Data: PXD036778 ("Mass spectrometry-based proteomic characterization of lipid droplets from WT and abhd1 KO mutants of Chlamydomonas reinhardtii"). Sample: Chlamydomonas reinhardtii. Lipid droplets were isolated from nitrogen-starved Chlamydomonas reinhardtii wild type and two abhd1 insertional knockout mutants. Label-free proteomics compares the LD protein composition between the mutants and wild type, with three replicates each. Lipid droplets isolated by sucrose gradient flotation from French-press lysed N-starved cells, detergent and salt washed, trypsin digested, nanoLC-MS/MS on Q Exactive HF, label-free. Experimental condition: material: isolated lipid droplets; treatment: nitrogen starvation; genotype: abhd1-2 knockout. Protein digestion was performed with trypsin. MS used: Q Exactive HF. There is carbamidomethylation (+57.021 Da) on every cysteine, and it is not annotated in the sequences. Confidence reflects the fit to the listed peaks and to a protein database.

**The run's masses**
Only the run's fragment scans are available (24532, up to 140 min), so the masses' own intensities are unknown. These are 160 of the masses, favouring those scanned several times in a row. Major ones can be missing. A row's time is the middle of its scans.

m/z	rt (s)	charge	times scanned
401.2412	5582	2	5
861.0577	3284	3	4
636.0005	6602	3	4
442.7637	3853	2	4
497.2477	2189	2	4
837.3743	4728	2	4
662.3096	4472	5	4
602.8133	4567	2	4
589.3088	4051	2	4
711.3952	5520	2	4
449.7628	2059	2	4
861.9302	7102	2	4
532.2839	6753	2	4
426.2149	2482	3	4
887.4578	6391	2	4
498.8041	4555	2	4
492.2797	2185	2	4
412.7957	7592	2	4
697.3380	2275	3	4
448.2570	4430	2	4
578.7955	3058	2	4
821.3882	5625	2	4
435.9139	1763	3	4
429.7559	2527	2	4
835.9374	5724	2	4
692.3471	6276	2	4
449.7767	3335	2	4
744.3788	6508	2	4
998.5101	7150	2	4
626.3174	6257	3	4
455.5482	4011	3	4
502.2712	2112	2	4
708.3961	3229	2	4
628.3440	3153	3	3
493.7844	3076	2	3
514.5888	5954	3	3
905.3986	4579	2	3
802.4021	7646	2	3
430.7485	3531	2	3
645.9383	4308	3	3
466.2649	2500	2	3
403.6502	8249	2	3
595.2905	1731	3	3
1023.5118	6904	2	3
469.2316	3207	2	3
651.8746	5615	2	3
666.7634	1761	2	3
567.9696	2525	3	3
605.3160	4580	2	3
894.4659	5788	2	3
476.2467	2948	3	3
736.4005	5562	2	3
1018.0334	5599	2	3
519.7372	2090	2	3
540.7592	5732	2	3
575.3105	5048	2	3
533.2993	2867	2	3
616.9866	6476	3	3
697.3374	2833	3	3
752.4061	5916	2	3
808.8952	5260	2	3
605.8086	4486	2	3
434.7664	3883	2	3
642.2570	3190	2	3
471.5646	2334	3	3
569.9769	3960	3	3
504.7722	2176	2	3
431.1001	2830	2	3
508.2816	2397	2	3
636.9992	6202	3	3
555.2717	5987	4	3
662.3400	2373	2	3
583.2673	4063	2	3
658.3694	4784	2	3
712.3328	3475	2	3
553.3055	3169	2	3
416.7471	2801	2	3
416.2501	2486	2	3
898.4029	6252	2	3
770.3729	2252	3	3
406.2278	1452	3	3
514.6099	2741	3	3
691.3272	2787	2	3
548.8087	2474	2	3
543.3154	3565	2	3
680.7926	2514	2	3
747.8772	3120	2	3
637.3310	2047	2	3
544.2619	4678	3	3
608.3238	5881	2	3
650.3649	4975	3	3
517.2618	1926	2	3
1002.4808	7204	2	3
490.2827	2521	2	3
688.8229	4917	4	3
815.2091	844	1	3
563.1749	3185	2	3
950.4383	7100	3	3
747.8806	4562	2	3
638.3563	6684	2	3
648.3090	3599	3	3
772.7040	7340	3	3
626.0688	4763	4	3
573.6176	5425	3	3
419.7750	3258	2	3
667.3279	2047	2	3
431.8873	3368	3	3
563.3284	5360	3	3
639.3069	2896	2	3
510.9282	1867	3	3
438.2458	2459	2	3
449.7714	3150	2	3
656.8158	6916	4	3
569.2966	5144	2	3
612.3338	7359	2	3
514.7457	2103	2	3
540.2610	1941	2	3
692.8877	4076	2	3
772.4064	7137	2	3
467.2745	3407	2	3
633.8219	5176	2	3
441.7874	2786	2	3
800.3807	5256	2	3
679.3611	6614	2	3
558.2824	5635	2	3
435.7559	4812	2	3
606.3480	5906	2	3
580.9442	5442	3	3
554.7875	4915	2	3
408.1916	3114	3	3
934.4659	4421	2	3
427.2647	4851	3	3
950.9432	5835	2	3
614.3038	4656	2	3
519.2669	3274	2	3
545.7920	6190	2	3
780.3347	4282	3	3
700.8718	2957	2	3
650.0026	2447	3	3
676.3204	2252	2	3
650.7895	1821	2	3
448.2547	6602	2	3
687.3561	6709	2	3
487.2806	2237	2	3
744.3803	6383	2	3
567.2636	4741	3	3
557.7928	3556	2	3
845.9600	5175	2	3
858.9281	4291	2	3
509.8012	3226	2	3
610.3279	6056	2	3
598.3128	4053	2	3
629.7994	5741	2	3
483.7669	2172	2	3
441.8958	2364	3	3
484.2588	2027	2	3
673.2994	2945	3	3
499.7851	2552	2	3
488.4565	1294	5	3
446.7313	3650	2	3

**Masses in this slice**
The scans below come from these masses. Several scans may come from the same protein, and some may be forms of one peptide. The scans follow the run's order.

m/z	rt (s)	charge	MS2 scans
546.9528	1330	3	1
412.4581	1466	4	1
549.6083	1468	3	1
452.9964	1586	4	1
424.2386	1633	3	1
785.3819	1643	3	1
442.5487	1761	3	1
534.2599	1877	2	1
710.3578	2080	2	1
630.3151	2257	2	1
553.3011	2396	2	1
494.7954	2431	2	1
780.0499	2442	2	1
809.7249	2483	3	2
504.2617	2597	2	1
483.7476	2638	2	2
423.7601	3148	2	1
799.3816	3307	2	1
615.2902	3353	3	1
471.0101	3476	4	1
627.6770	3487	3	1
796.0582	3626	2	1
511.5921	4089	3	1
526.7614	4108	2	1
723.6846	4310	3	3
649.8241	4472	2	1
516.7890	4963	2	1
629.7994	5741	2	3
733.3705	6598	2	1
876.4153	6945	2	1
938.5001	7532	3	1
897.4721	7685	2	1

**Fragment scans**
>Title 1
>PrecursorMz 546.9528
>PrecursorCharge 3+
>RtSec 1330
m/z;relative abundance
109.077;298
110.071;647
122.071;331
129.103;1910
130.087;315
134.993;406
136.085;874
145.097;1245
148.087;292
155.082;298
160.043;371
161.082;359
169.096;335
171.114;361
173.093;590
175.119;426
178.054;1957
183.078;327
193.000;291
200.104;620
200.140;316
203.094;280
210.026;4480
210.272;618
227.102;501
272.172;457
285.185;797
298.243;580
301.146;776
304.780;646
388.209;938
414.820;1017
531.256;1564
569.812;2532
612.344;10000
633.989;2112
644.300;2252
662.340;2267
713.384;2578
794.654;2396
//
Interpretation: TAQAEPEAKTPAATPR
Estimated confidence: fairly confident, 90%
Ion assignments: [(145.097, "a2"), (155.082, "b2-18"), (173.093, "b2"), (175.119, "y1"), (272.172, "y2"), (301.146, "b3"), (569.812, "y11(2+)"), (612.344, "y6"), (713.384, "y7")]

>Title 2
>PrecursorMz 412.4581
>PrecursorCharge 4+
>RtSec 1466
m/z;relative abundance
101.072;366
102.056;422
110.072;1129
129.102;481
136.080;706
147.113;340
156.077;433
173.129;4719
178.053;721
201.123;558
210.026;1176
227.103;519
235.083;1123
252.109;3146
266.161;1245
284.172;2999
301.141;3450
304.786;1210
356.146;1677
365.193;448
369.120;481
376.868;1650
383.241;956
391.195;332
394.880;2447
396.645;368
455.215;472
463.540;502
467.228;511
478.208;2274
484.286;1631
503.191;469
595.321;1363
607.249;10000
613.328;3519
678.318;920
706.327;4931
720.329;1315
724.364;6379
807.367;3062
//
Interpretation: SINHPEEVQETVHK
Estimated confidence: confident, 99%
Ion assignments: [(101.072, "immonium Q"), (102.056, "immonium E"), (110.072, "immonium H"), (129.102, "y1-18"), (147.113, "y1"), (173.129, "a2"), (201.123, "b2"), (266.161, "y2-18"), (284.172, "y2"), (356.146, "internal PEE"), (365.193, "internal INH"), (383.241, "y3"), (455.215, "internal PEEV"), (467.228, "internal ETVH"), (478.208, "internal NHPE"), (484.286, "y4"), (595.321, "y5-18"), (613.328, "y5"), (678.318, "b6"), (724.364, "y6-17"), (807.367, "b7")]

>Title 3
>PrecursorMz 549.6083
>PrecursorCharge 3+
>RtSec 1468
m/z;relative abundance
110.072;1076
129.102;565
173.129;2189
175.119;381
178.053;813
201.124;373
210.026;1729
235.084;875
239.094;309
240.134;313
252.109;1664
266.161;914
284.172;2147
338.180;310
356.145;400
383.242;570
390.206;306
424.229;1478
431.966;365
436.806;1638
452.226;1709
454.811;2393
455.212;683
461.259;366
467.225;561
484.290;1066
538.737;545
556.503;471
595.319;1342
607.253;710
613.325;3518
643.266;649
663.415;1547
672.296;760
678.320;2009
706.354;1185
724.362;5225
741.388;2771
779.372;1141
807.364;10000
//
The same neutral mass as scan 2, in a different charge state and at about the same time. The peaks in common include scan 2's b2, b6, b7, y2, y3, y4 and y5.
Interpretation: SINHPEEVQETVHK
Estimated confidence: confident, 99%
Ion assignments: [(110.072, "immonium H"), (129.102, "y1-18"), (173.129, "a2"), (201.124, "b2"), (252.109, "internal NH"), (266.161, "y2-18"), (284.172, "y2"), (338.180, "internal TVH"), (356.145, "internal PEE"), (383.242, "y3"), (424.229, "a4"), (452.226, "b4"), (455.212, "internal PEEV"), (467.225, "internal ETVH"), (484.290, "y4"), (595.319, "y5-18"), (613.325, "y5"), (678.320, "b6"), (724.362, "y6-17"), (741.388, "y6"), (779.372, "a7"), (807.364, "b7")]

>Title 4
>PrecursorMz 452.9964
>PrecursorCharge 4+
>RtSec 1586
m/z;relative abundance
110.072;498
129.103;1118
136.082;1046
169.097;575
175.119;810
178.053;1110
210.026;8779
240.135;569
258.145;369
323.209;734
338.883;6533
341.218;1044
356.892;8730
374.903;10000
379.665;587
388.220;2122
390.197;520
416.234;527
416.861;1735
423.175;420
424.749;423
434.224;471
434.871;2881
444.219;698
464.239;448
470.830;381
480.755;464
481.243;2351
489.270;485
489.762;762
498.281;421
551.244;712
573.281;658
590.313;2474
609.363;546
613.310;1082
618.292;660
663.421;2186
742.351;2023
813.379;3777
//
Interpretation: RLHNAKQEIESINEK
Estimated confidence: fairly confident, 90%
Ion assignments: [(110.072, "immonium H"), (129.103, "y1-18"), (258.145, "y2-18"), (390.197, "y3"), (416.234, "b7-17(2+)"), (424.749, "b7(2+)"), (480.755, "b8-17(2+)"), (481.243, "y8(2+)"), (489.270, "b8(2+)"), (573.281, "y5-17"), (590.313, "y5")]

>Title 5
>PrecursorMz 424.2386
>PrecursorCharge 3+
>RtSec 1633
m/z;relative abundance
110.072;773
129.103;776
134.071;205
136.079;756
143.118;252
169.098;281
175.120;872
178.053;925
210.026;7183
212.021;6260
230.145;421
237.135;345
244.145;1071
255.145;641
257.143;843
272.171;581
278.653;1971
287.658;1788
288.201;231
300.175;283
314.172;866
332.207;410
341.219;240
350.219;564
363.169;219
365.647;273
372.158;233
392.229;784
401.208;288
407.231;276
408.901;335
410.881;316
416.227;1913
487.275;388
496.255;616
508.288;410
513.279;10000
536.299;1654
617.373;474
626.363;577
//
Interpretation: HVLHSALPGSPR
Estimated confidence: confident, 99%
Ion assignments: [(110.072, "immonium H"), (175.120, "y1"), (237.135, "b2"), (244.145, "b4(2+)"), (255.145, "y2-17"), (257.143, "y5(2+)"), (272.171, "y2"), (278.653, "b5-18(2+)"), (287.658, "b5(2+)"), (314.172, "b6-18(2+)"), (332.207, "b3-18"), (350.219, "b3"), (416.227, "y4"), (487.275, "b4"), (496.255, "y5-17"), (513.279, "y5"), (626.363, "y6")]

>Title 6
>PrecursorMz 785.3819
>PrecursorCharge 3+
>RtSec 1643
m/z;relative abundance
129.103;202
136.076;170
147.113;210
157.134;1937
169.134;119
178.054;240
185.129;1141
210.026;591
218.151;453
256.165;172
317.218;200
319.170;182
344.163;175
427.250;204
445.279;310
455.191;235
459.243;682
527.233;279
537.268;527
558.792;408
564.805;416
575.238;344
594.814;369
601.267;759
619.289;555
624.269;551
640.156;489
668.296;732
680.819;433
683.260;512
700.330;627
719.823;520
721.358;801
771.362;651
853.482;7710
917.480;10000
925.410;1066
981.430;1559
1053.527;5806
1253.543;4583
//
Interpretation: AIATEEHDNKQAEPVM[Oxidation]EQVAK
Estimated confidence: confident, 99%
Ion assignments: [(129.103, "y1-18"), (147.113, "y1"), (157.134, "a2"), (185.129, "b2"), (218.151, "y2"), (256.165, "b3"), (317.218, "y3"), (344.163, "internal PVM[Oxidation]"), (445.279, "y4"), (459.243, "y8(2+)"), (601.267, "internal PVM[Oxidation]EQ"), (619.289, "b11(2+)"), (700.330, "y18(3+)"), (721.358, "y6"), (853.482, "y8-64"), (917.480, "y8"), (981.430, "b9")]

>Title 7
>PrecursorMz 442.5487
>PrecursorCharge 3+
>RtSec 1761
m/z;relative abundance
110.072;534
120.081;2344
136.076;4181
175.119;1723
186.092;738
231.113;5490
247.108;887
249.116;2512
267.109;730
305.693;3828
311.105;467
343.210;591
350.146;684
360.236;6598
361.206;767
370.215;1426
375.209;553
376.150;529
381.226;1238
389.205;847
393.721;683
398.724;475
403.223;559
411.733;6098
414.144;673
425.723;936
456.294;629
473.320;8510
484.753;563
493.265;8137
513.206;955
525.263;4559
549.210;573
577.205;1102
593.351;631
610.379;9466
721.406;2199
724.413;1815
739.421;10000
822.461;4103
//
Interpretation: EFYM[Oxidation]EHIGKR
Estimated confidence: confident, 99%
Ion assignments: [(110.072, "immonium H"), (120.081, "immonium F"), (136.076, "immonium Y"), (175.119, "y1"), (267.109, "internal EH"), (305.693, "y5(2+)"), (311.105, "internal YM[Oxidation]"), (343.210, "y3-17"), (360.236, "y3"), (361.206, "y6-18(2+)"), (370.215, "y6(2+)"), (414.144, "internal M[Oxidation]EH"), (456.294, "y4-17"), (473.320, "y4"), (493.265, "y8-64(2+)"), (525.263, "y8(2+)"), (577.205, "internal YM[Oxidation]EH"), (593.351, "y5-17"), (610.379, "y5"), (721.406, "y6-18"), (739.421, "y6"), (822.461, "y7-64")]

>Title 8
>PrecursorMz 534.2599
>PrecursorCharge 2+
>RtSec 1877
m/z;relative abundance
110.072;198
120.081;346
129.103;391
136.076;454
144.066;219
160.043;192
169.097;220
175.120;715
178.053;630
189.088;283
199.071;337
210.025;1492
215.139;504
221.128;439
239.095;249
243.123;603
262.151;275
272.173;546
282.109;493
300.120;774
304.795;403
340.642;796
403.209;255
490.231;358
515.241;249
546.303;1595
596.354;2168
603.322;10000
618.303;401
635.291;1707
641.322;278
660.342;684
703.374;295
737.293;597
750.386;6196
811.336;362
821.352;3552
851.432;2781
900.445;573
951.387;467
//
Interpretation: DTTFGGQVSR
Estimated confidence: confident, 99%
Ion assignments: [(120.081, "immonium F"), (175.120, "y1"), (189.088, "a2"), (199.071, "b2-18"), (262.151, "y2"), (300.120, "b3-18"), (546.303, "y5"), (603.322, "y6"), (750.386, "y7"), (851.432, "y8")]

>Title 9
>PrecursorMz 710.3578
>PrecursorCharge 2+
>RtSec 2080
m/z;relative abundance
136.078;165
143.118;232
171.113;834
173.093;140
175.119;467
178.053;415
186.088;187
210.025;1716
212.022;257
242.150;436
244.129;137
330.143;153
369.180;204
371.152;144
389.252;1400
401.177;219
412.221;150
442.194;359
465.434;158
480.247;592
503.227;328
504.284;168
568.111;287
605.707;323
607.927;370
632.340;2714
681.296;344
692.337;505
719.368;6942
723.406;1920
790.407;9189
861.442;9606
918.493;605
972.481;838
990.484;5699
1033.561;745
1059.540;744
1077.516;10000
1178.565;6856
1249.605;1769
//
Interpretation: VAATSEAASGADTLR
Estimated confidence: confident, 99%
Ion assignments: [(143.118, "a2"), (171.113, "b2"), (173.093, "internal AT"), (175.119, "y1"), (242.150, "b3"), (244.129, "internal AAT"), (389.252, "y3"), (412.221, "b5-18"), (504.284, "y4"), (632.340, "y6"), (719.368, "y7"), (790.407, "y8"), (861.442, "y9"), (972.481, "y10-18"), (990.484, "y10"), (1077.516, "y11"), (1178.565, "y12"), (1249.605, "y13")]

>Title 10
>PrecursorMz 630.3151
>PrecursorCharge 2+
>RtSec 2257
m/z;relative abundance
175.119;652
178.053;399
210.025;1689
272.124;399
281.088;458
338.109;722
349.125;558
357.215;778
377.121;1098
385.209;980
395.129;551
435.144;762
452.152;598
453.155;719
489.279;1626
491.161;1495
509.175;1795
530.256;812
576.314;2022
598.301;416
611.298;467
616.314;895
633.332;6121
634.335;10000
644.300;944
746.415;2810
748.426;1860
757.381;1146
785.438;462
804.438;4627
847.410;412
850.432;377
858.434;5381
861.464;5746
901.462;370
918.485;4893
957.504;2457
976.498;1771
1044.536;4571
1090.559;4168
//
Interpretation: NTSVTLNPEER
Estimated confidence: confident, 99%
Ion assignments: [(175.119, "y1"), (530.256, "y4"), (644.300, "y5"), (757.381, "y6"), (858.434, "y7"), (957.504, "y8"), (1044.536, "y9")]

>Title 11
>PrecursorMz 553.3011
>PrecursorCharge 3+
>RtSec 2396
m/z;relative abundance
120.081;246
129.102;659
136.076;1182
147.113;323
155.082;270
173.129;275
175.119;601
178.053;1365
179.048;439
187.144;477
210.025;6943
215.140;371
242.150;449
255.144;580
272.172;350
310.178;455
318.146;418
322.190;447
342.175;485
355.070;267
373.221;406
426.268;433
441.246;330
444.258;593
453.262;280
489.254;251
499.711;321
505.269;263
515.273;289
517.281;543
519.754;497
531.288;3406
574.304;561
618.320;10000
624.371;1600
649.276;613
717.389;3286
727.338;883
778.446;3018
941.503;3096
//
Interpretation: KPVTPTPGYVSSATPR
Estimated confidence: confident, 99%
Ion assignments: [(136.076, "immonium Y"), (155.082, "internal PG"), (175.119, "y1"), (255.144, "y2-17"), (272.172, "y2"), (318.146, "internal PGY"), (373.221, "y3"), (426.268, "b4"), (444.258, "y4"), (531.288, "y5"), (618.320, "y6"), (624.371, "b6"), (717.389, "y7"), (778.446, "b8"), (941.503, "b9")]

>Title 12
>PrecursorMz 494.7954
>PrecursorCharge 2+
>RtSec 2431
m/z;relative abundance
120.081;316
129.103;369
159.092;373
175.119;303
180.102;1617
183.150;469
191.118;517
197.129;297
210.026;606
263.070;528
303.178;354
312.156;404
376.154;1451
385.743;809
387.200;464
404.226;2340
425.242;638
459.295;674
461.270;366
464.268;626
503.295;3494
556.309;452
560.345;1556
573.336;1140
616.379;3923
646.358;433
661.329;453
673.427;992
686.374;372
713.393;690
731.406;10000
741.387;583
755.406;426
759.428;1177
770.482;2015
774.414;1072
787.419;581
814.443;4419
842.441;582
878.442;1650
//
Interpretation: AFPIVDAKK
Estimated confidence: fairly confident, 90%
Ion assignments: [(120.081, "immonium F"), (129.103, "y1-18"), (191.118, "a2"), (385.743, "y7(2+)"), (461.270, "y4"), (560.345, "y5"), (673.427, "y6"), (770.482, "y7")]

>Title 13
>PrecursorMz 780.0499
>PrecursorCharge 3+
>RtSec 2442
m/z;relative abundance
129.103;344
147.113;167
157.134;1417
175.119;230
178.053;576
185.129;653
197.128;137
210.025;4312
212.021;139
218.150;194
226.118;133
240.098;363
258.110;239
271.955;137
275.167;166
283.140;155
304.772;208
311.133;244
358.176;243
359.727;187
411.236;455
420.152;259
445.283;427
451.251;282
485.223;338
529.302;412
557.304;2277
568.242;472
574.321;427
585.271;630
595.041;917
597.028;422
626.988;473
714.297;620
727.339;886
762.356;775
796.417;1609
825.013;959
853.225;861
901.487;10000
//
Compared with scan 6, the neutral mass is about 16.00 Da lighter. The peaks in common include that scan's b2, y1, y2 and y4. Moved by the same mass, divided by the ion's charge: scan 6's y8 to 901.487, y8(2+) to 451.251.
Interpretation: AIATEEHDNKQAEPVMEQVAK
Estimated confidence: fairly confident, 90%
Ion assignments: [(129.103, "y1-18"), (147.113, "y1"), (157.134, "a2"), (185.129, "b2"), (197.128, "internal PV"), (218.150, "y2"), (240.098, "internal EQ-18"), (258.110, "internal EQ"), (445.283, "y4"), (451.251, "y8(2+)"), (574.321, "y5"), (585.271, "internal PVMEQ"), (901.487, "y8")]

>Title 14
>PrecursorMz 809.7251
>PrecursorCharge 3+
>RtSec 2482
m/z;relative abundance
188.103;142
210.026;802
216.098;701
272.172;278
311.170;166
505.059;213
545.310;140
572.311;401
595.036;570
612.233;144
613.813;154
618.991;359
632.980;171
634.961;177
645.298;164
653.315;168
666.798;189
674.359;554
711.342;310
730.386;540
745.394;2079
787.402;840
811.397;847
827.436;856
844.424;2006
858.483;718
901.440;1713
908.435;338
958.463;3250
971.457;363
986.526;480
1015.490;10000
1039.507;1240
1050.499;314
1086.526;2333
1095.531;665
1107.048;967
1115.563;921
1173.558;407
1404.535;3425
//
Interpretation: NTLNIRDPDGGTSAGGGGGGTAQTPR
Estimated confidence: confident, 99%
Ion assignments: [(188.103, "a2"), (216.098, "b2"), (272.172, "y2"), (311.170, "b3-18"), (572.311, "y5"), (730.386, "y7"), (787.402, "y8"), (827.436, "b7"), (844.424, "y9"), (901.440, "y10"), (958.463, "y11"), (1015.490, "y12"), (1039.507, "b9"), (1086.526, "y13"), (1173.558, "y14")]

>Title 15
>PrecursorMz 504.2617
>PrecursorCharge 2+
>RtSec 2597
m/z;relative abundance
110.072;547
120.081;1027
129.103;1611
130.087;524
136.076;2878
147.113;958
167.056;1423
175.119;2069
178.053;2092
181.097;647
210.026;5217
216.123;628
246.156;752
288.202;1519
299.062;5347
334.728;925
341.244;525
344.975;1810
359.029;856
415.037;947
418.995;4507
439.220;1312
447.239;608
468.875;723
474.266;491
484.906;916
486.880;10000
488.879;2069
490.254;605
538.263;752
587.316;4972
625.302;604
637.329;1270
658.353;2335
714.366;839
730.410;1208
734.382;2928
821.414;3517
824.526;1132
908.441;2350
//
Interpretation: VSYAPSDLR
Estimated confidence: confident, 99%
Ion assignments: [(136.076, "immonium Y"), (175.119, "y1"), (288.202, "y2"), (490.254, "y4"), (587.316, "y5"), (658.353, "y6"), (821.414, "y7"), (908.441, "y8")]

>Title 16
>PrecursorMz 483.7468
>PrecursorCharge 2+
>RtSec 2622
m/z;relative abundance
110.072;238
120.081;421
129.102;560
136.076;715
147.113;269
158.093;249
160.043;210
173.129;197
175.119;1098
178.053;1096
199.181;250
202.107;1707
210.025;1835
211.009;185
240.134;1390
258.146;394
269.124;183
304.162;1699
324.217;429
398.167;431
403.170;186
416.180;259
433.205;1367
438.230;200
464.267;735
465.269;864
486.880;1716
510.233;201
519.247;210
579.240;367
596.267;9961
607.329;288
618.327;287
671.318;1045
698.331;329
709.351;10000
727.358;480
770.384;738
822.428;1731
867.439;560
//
Interpretation: GSLLYEER
Estimated confidence: confident, 99%
Ion assignments: [(136.076, "immonium Y"), (158.093, "y1-17"), (175.119, "y1"), (240.134, "b3-18"), (258.146, "b3"), (304.162, "y2"), (416.180, "y3-17"), (433.205, "y3"), (579.240, "y4-17"), (596.267, "y4"), (709.351, "y5"), (822.428, "y6")]

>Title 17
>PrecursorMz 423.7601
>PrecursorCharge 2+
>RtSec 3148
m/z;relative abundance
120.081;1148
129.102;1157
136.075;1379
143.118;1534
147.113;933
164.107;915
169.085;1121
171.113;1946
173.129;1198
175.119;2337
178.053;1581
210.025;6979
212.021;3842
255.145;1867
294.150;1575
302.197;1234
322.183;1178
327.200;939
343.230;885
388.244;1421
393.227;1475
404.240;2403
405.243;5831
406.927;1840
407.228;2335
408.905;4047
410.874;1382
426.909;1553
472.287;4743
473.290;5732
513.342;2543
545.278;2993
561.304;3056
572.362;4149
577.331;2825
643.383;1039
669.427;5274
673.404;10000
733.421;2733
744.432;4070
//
Interpretation: IGVAVLM[Oxidation]K
Estimated confidence: fairly confident, 90%
Ion assignments: [(129.102, "y1-18"), (143.118, "a2"), (147.113, "y1"), (171.113, "b2"), (294.150, "y2"), (343.230, "y3-64"), (407.228, "y3"), (577.331, "y5"), (669.427, "y7-64"), (733.421, "y7")]

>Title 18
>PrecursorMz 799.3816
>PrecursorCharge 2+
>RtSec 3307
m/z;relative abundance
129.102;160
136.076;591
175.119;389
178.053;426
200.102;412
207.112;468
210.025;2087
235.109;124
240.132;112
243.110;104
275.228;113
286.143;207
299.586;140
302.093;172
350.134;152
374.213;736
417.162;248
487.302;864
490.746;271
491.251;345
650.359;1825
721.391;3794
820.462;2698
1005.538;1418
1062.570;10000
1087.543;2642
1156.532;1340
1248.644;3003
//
Interpretation: YADGEGGQVAYIAQR
Estimated confidence: confident, 99%
Ion assignments: [(136.076, "immonium Y"), (175.119, "y1"), (200.102, "internal AQ"), (207.112, "a2"), (235.109, "b2"), (243.110, "internal GGQ"), (350.134, "b3"), (374.213, "y3"), (487.302, "y4"), (650.359, "y5"), (721.391, "y6"), (820.462, "y7"), (1005.538, "y9"), (1062.570, "y10"), (1248.644, "y12")]

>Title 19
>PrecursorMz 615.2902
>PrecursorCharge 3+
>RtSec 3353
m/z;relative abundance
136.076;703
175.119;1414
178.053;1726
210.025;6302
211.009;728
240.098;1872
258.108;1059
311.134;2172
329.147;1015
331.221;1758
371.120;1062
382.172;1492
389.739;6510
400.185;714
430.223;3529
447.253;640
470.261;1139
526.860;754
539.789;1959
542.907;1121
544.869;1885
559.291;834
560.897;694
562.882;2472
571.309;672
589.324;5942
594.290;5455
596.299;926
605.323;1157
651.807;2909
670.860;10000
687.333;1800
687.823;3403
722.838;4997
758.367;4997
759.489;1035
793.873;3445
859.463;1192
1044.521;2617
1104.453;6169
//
Interpretation: EQAAAADAAADAEAAADRR
Estimated confidence: confident, 99%
Ion assignments: [(175.119, "y1"), (240.098, "b2-18"), (258.108, "b2"), (311.134, "b3-18"), (329.147, "b3"), (331.221, "y2"), (382.172, "b4-18"), (400.185, "b4"), (430.223, "y8(2+)"), (594.290, "y12(2+)"), (651.807, "y13(2+)"), (687.333, "y14(2+)"), (722.838, "y15(2+)"), (758.367, "y16(2+)"), (793.873, "y17(2+)")]

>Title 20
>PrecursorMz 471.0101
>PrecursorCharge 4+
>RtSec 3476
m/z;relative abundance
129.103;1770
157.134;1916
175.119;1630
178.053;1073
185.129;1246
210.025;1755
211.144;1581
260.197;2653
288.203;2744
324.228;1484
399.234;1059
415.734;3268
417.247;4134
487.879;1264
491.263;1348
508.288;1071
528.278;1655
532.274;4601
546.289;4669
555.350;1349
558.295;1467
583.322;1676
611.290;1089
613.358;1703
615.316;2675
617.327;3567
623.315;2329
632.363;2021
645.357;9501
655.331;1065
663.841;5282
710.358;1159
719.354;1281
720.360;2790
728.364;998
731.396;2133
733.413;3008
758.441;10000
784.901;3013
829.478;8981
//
Interpretation: AIKLEPNNREVAEELR
Estimated confidence: confident, 99%
Ion assignments: [(157.134, "a2"), (175.119, "y1"), (185.129, "b2"), (288.203, "y2"), (399.234, "y3-18"), (417.247, "y3"), (528.278, "y4-18"), (546.289, "y4"), (555.350, "b5"), (558.295, "y9(2+)"), (583.322, "b10(2+)"), (611.290, "internal PNNRE"), (615.316, "y10(2+)"), (617.327, "y5"), (655.331, "y11-17(2+)"), (663.841, "y11(2+)"), (710.358, "internal PNNREV"), (719.354, "y12-18(2+)"), (728.364, "y12(2+)"), (784.901, "y13(2+)")]
Probably mixed in: LAILDQAAK/2 at m/z 471.79, with y5 532.274, y6 645.357, y7 758.441, y8 829.478

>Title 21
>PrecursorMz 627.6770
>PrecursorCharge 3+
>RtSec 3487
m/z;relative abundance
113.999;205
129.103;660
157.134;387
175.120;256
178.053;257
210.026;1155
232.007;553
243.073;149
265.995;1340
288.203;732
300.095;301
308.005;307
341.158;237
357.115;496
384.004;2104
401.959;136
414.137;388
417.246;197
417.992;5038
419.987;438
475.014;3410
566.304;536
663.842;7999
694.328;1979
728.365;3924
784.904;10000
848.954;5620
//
The same neutral mass as scan 20, in a different charge state and at about the same time. The peaks in common include that scan's y1, y2, y3, y11(2+), y12(2+) and y13(2+).
Interpretation: AIKLEPNNREVAEELR
Estimated confidence: fairly confident, 90%
Ion assignments: [(157.134, "a2"), (175.120, "y1"), (288.203, "y2"), (417.246, "y3"), (566.304, "y14(3+)"), (663.842, "y11(2+)"), (728.365, "y12(2+)"), (784.904, "y13(2+)"), (848.954, "y14(2+)")]

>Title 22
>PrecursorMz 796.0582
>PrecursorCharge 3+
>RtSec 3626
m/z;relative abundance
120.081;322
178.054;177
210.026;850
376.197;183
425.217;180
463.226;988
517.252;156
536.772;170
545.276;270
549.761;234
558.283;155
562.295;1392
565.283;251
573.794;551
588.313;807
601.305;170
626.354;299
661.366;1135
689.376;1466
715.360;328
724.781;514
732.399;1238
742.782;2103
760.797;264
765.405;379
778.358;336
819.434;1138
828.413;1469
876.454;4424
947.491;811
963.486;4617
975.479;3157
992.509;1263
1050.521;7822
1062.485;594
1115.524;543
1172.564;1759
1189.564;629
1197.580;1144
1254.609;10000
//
Interpretation: unassigned

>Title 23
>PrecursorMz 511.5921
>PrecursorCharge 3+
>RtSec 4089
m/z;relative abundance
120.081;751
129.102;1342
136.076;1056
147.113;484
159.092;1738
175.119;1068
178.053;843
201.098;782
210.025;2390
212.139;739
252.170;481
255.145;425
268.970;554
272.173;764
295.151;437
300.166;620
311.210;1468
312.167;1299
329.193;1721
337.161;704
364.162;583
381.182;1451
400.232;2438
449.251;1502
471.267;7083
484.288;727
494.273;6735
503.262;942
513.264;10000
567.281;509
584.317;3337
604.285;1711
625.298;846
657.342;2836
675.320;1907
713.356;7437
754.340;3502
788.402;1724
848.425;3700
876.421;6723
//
Interpretation: AAGRLDEYWAAPGR
Estimated confidence: confident, 98%
Ion assignments: [(136.076, "immonium Y"), (159.092, "immonium W"), (175.119, "y1"), (312.167, "y3-17"), (329.193, "y3"), (400.232, "y4"), (471.267, "y5"), (567.281, "b10(2+)"), (584.317, "b6"), (657.342, "y6"), (713.356, "b7"), (848.425, "a8"), (876.421, "b8")]

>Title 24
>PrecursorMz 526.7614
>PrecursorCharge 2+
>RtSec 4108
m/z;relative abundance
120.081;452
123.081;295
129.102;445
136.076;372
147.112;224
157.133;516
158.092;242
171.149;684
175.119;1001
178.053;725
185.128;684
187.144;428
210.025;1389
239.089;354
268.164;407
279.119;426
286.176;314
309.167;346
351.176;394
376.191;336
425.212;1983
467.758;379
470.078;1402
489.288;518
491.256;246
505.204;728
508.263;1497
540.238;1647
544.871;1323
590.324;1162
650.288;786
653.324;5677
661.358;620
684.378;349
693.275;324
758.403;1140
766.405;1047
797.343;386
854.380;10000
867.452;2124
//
Interpretation: VVGFQW[Dioxidation]ER
Estimated confidence: fairly confident, 90%
Ion assignments: [(120.081, "immonium F"), (158.092, "y1-17"), (171.149, "a2"), (175.119, "y1"), (505.204, "y3-17"), (650.288, "y4"), (797.343, "y5"), (854.380, "y6")]

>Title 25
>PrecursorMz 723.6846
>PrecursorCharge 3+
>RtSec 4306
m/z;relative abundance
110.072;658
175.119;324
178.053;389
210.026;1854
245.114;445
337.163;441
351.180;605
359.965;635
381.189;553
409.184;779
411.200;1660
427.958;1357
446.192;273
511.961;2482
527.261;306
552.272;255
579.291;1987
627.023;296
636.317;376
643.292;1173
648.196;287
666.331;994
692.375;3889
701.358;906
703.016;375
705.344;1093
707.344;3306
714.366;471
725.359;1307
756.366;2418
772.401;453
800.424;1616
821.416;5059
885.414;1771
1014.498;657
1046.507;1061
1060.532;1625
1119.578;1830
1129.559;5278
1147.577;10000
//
Interpretation: [Acetyl]-TSNTVRVPYSHELYAM[Oxidation]SR
Estimated confidence: confident, 99%
Ion assignments: [(110.072, "immonium H"), (175.119, "y1"), (351.180, "b6(2+)"), (409.184, "y3"), (446.192, "b4"), (579.291, "y5-64"), (643.292, "y5"), (692.375, "y6-64"), (701.358, "b6"), (707.344, "b12(2+)"), (756.366, "y6"), (800.424, "b7"), (821.416, "y7-64"), (885.414, "y7"), (1060.532, "b9"), (1119.578, "a10"), (1129.559, "b10-18"), (1147.577, "b10")]

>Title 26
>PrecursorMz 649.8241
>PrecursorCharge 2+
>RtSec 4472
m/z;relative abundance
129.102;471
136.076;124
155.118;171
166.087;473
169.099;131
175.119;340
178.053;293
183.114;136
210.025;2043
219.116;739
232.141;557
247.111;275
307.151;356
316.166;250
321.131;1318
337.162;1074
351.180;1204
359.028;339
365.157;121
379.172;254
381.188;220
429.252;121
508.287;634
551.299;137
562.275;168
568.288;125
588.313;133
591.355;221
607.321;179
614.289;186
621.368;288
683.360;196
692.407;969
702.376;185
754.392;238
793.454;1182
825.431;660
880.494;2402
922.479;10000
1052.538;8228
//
Interpretation: VM[Oxidation]GDSTALSFVR
Estimated confidence: confident, 99%
Ion assignments: [(175.119, "y1"), (183.114, "b2-64"), (219.116, "a2"), (247.111, "b2"), (508.287, "y4"), (621.368, "y5"), (692.407, "y6"), (793.454, "y7"), (880.494, "y8"), (1052.538, "y10")]
Probably mixed in: M[Oxidation]VKPAFIFDGR/2 at m/z 648.84, with y2 232.141, y5 607.321, y6 754.392, y7 825.431, y8 922.479

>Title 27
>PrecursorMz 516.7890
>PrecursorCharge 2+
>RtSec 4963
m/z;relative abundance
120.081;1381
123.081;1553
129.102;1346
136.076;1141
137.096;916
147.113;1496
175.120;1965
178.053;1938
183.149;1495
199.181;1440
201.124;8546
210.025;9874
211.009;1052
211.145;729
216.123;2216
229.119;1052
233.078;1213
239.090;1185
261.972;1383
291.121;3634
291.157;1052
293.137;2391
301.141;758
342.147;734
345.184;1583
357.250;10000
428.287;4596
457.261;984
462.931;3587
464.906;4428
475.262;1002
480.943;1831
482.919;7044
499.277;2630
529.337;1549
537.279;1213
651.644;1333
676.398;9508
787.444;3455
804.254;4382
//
Interpretation: DLQFTAPIK
Estimated confidence: confident, 99%
Ion assignments: [(120.081, "immonium F"), (129.102, "y1-18"), (147.113, "y1"), (201.124, "a2"), (229.119, "b2"), (357.250, "y3"), (428.287, "y4"), (529.337, "y5"), (676.398, "y6")]

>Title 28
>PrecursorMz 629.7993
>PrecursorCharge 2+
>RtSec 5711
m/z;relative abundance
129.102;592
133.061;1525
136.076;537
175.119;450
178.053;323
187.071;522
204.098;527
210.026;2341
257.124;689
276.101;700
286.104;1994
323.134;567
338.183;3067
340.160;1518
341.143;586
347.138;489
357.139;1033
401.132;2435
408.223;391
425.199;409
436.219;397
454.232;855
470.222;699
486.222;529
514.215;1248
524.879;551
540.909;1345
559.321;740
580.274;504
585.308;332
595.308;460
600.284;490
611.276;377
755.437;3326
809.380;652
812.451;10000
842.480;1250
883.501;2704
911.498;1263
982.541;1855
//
Interpretation: unknown

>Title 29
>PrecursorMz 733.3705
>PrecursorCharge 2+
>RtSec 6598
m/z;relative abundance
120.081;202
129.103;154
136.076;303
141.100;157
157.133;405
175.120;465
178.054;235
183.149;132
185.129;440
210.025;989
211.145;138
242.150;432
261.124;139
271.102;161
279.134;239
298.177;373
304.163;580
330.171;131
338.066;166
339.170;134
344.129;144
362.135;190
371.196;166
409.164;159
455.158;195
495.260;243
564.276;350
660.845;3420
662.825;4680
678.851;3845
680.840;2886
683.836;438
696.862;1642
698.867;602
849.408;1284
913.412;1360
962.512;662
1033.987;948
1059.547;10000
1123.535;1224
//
Interpretation: ALGTPLSFDELM[Oxidation]R
Estimated confidence: fairly confident, 90%
Ion assignments: [(120.081, "immonium F"), (157.133, "a2"), (175.120, "y1"), (185.129, "b2"), (242.150, "b3"), (564.276, "y4"), (849.408, "y7-64"), (913.412, "y7"), (1059.547, "y9-64"), (1123.535, "y9")]

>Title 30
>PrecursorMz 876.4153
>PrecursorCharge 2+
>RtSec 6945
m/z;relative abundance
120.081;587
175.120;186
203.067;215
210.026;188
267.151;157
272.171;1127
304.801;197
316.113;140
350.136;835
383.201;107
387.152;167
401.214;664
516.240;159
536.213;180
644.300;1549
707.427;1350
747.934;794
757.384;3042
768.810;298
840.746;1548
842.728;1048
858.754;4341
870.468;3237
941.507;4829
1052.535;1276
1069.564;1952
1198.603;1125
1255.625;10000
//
Interpretation: SDFFGEQALLQDEPR
Estimated confidence: confident, 99%
Ion assignments: [(120.081, "immonium F"), (175.120, "y1"), (203.067, "b2"), (272.171, "y2"), (350.136, "b3"), (383.201, "y3-18"), (401.214, "y3"), (516.240, "y4"), (536.213, "b5-18"), (644.300, "y5"), (757.384, "y6"), (870.468, "y7"), (941.507, "y8"), (1052.535, "y9-17"), (1069.564, "y9"), (1198.603, "y10"), (1255.625, "y11")]

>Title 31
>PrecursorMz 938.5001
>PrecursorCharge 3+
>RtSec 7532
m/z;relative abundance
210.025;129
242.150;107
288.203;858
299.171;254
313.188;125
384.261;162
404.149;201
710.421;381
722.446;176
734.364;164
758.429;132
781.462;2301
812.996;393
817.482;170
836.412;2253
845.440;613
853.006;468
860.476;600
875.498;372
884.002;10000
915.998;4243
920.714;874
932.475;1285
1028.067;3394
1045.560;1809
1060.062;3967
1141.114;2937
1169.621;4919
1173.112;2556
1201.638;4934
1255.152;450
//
Interpretation: AAVGLGPEPGM[Oxidation]VPERVVLEDAPLPDIR
Estimated confidence: fairly confident, 90%
Ion assignments: [(242.150, "b3"), (288.203, "y2"), (299.171, "b4"), (710.421, "y6"), (781.462, "y7"), (1028.067, "y19-64(2+)"), (1060.062, "y19(2+)"), (1141.114, "y21-64(2+)"), (1169.621, "y22-64(2+)"), (1173.112, "y21(2+)"), (1201.638, "y22(2+)"), (1255.152, "b25-17(2+)")]

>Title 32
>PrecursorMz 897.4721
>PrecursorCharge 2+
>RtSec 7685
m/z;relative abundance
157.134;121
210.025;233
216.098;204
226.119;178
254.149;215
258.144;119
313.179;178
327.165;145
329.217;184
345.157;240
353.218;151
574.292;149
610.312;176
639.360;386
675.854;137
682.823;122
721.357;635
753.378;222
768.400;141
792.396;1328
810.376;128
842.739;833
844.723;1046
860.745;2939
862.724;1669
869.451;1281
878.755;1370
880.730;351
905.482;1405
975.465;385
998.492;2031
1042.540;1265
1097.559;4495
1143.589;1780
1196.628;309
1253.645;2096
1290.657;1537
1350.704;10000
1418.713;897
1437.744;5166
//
Interpretation: VSGISPGVVETEFFAVR
Estimated confidence: confident, 99%
Ion assignments: [(226.119, "b3-18"), (254.149, "internal PGV"), (258.144, "internal SGI"), (353.218, "internal PGVV"), (639.360, "y5"), (675.854, "y12(2+)"), (768.400, "y6"), (869.451, "y7"), (998.492, "y8"), (1097.559, "y9"), (1196.628, "y10"), (1253.645, "y11"), (1350.704, "y12"), (1437.744, "y13")]
Probably mixed in: AINTEVIGASIDSQFTHLAFSNTPR/3 at m/z 897.12, with y5 574.292, y6 721.357, y7 792.396, y8 905.482, y9 1042.540, y10 1143.589, y11 1290.657, y12 1418.713

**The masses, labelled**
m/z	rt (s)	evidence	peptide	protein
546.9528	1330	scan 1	TAQAEPEAKTPAATPR	Uncharacterized protein (A8JG05)
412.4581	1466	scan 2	SINHPEEVQETVHK	Elongation factor 3 (A8ISZ1)
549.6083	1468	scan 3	SINHPEEVQETVHK	Elongation factor 3 (A8ISZ1)
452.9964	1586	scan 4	RLHNAKQEIESINEK	Guanylate kinase 1 (A0A2K3DEF1)
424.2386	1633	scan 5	HVLHSALPGSPR	VASt domain-containing protein (A0A2K3CTR2)
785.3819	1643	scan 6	AIATEEHDNKQAEPVM[Oxidation]EQVAK	peptidylprolyl isomerase (A0A2K3E1B6)
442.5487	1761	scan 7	EFYM[Oxidation]EHIGKR	cox3
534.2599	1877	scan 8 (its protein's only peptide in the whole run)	DTTFGGQVSR	NAD(P)-binding domain-containing protein (A0A2K3DN68) (rests on one peptide)
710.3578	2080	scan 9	VAATSEAASGADTLR	AAA+ ATPase domain-containing protein (A0A2K3DLF7)
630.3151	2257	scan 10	NTSVTLNPEER	VASt domain-containing protein (A0A2K3CTR2)
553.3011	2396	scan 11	KPVTPTPGYVSSATPR	Uncharacterized protein (A8JG05)
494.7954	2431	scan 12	AFPIVDAKK	Putative NADH:ubiquinone oxidoreductase 12.5 kDa subunit (Q6V504)
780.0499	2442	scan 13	AIATEEHDNKQAEPVMEQVAK	peptidylprolyl isomerase (A0A2K3E1B6)
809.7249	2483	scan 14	NTLNIRDPDGGTSAGGGGGGTAQTPR	VASt domain-containing protein (A0A2K3CTR2)
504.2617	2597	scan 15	VSYAPSDLR	Mitochondrial NADH:ubiquinone oxidoreductase 19 kDa subunit (Q6QAY3)
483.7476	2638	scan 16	GSLLYEER	peptidylprolyl isomerase (A0A2K3E1B6)
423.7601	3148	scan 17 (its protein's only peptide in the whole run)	IGVAVLM[Oxidation]K	EF-hand domain-containing protein (A8I3M2) (rests on one peptide)
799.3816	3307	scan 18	YADGEGGQVAYIAQR	cGMP-dependent protein kinase (A8JDQ7)
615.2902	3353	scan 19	EQAAAADAAADAEAAADRR	Mitochondrial carrier protein (A0A2K3DZJ4)
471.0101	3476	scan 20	AIKLEPNNREVAEELR	peptidylprolyl isomerase (A0A2K3E1B6)
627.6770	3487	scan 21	AIKLEPNNREVAEELR	peptidylprolyl isomerase (A0A2K3E1B6)
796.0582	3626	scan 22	unlabelled	-
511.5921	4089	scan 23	AAGRLDEYWAAPGR	Uncharacterized protein (A0A2K3DWN5)
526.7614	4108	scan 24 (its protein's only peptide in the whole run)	VVGFQW[Dioxidation]ER	Mitochondrial putative NADH:ubiquinone oxidoreductase 6.5 kDa subunit (Q6QIV8) (rests on one peptide)
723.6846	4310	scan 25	[Acetyl]-TSNTVRVPYSHELYAM[Oxidation]SR	Putative NADH:ubiquinone oxidoreductase 12.5 kDa subunit (Q6V504)
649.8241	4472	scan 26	VM[Oxidation]GDSTALSFVR	Proline dehydrogenase (A0A2K3E796)
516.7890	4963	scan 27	DLQFTAPIK	VASt domain-containing protein (A0A2K3CTR2)
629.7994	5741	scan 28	unlabelled	-
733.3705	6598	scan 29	ALGTPLSFDELM[Oxidation]R	AAA+ ATPase domain-containing protein (A0A2K3DLF7)
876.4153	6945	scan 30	SDFFGEQALLQDEPR	cGMP-dependent protein kinase (A8JDQ7)
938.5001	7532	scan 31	AAVGLGPEPGM[Oxidation]VPERVVLEDAPLPDIR	Guanylate kinase 1 (A0A2K3DEF1)
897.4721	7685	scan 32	VSGISPGVVETEFFAVR	Guanylate kinase 1 (A0A2K3DEF1)

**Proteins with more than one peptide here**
- Scans 1 and 11: 2 peptides of Uncharacterized protein (CHLRE_01g004400v5, A8JG05). These scans cover residues 74-89 and 94-109 of its 143 residues.
- Scans 4, 31 and 32: 3 peptides of Guanylate kinase 1 (CHLRE_09g394102v5, A0A2K3DEF1). These scans cover residues 188-202, 228-254 and 525-541 of its 592 residues.
- Scans 5, 10, 14 and 27: 4 peptides of VASt domain-containing protein (CHLRE_16g664050v5, A0A2K3CTR2). These scans cover residues 15-25, 262-273, 315-323 and 439-464 of its 734 residues.
- Scans 6, 13, 16, 20 and 21: 3 peptides of peptidylprolyl isomerase (CHLRE_02g092250v5, A0A2K3E1B6). These scans cover residues 2-22, 196-203 and 318-333 of its 499 residues.
- Scans 9 and 29: 2 peptides of AAA+ ATPase domain-containing protein (CHLRE_07g352350v5, A0A2K3DLF7). These scans cover residues 180-192 and 862-876 of its 1058 residues.
- Scans 12 and 25: 2 peptides of Putative NADH:ubiquinone oxidoreductase 12.5 kDa subunit (CHLRE_07g333900v5, Q6V504). These scans cover residues 2-19 and 98-106 of its 106 residues.
- Scans 18 and 30: 2 peptides of cGMP-dependent protein kinase (CHLRE_12g493250v5, A8JDQ7). These scans cover residues 8-22 and 256-270 of its 720 residues.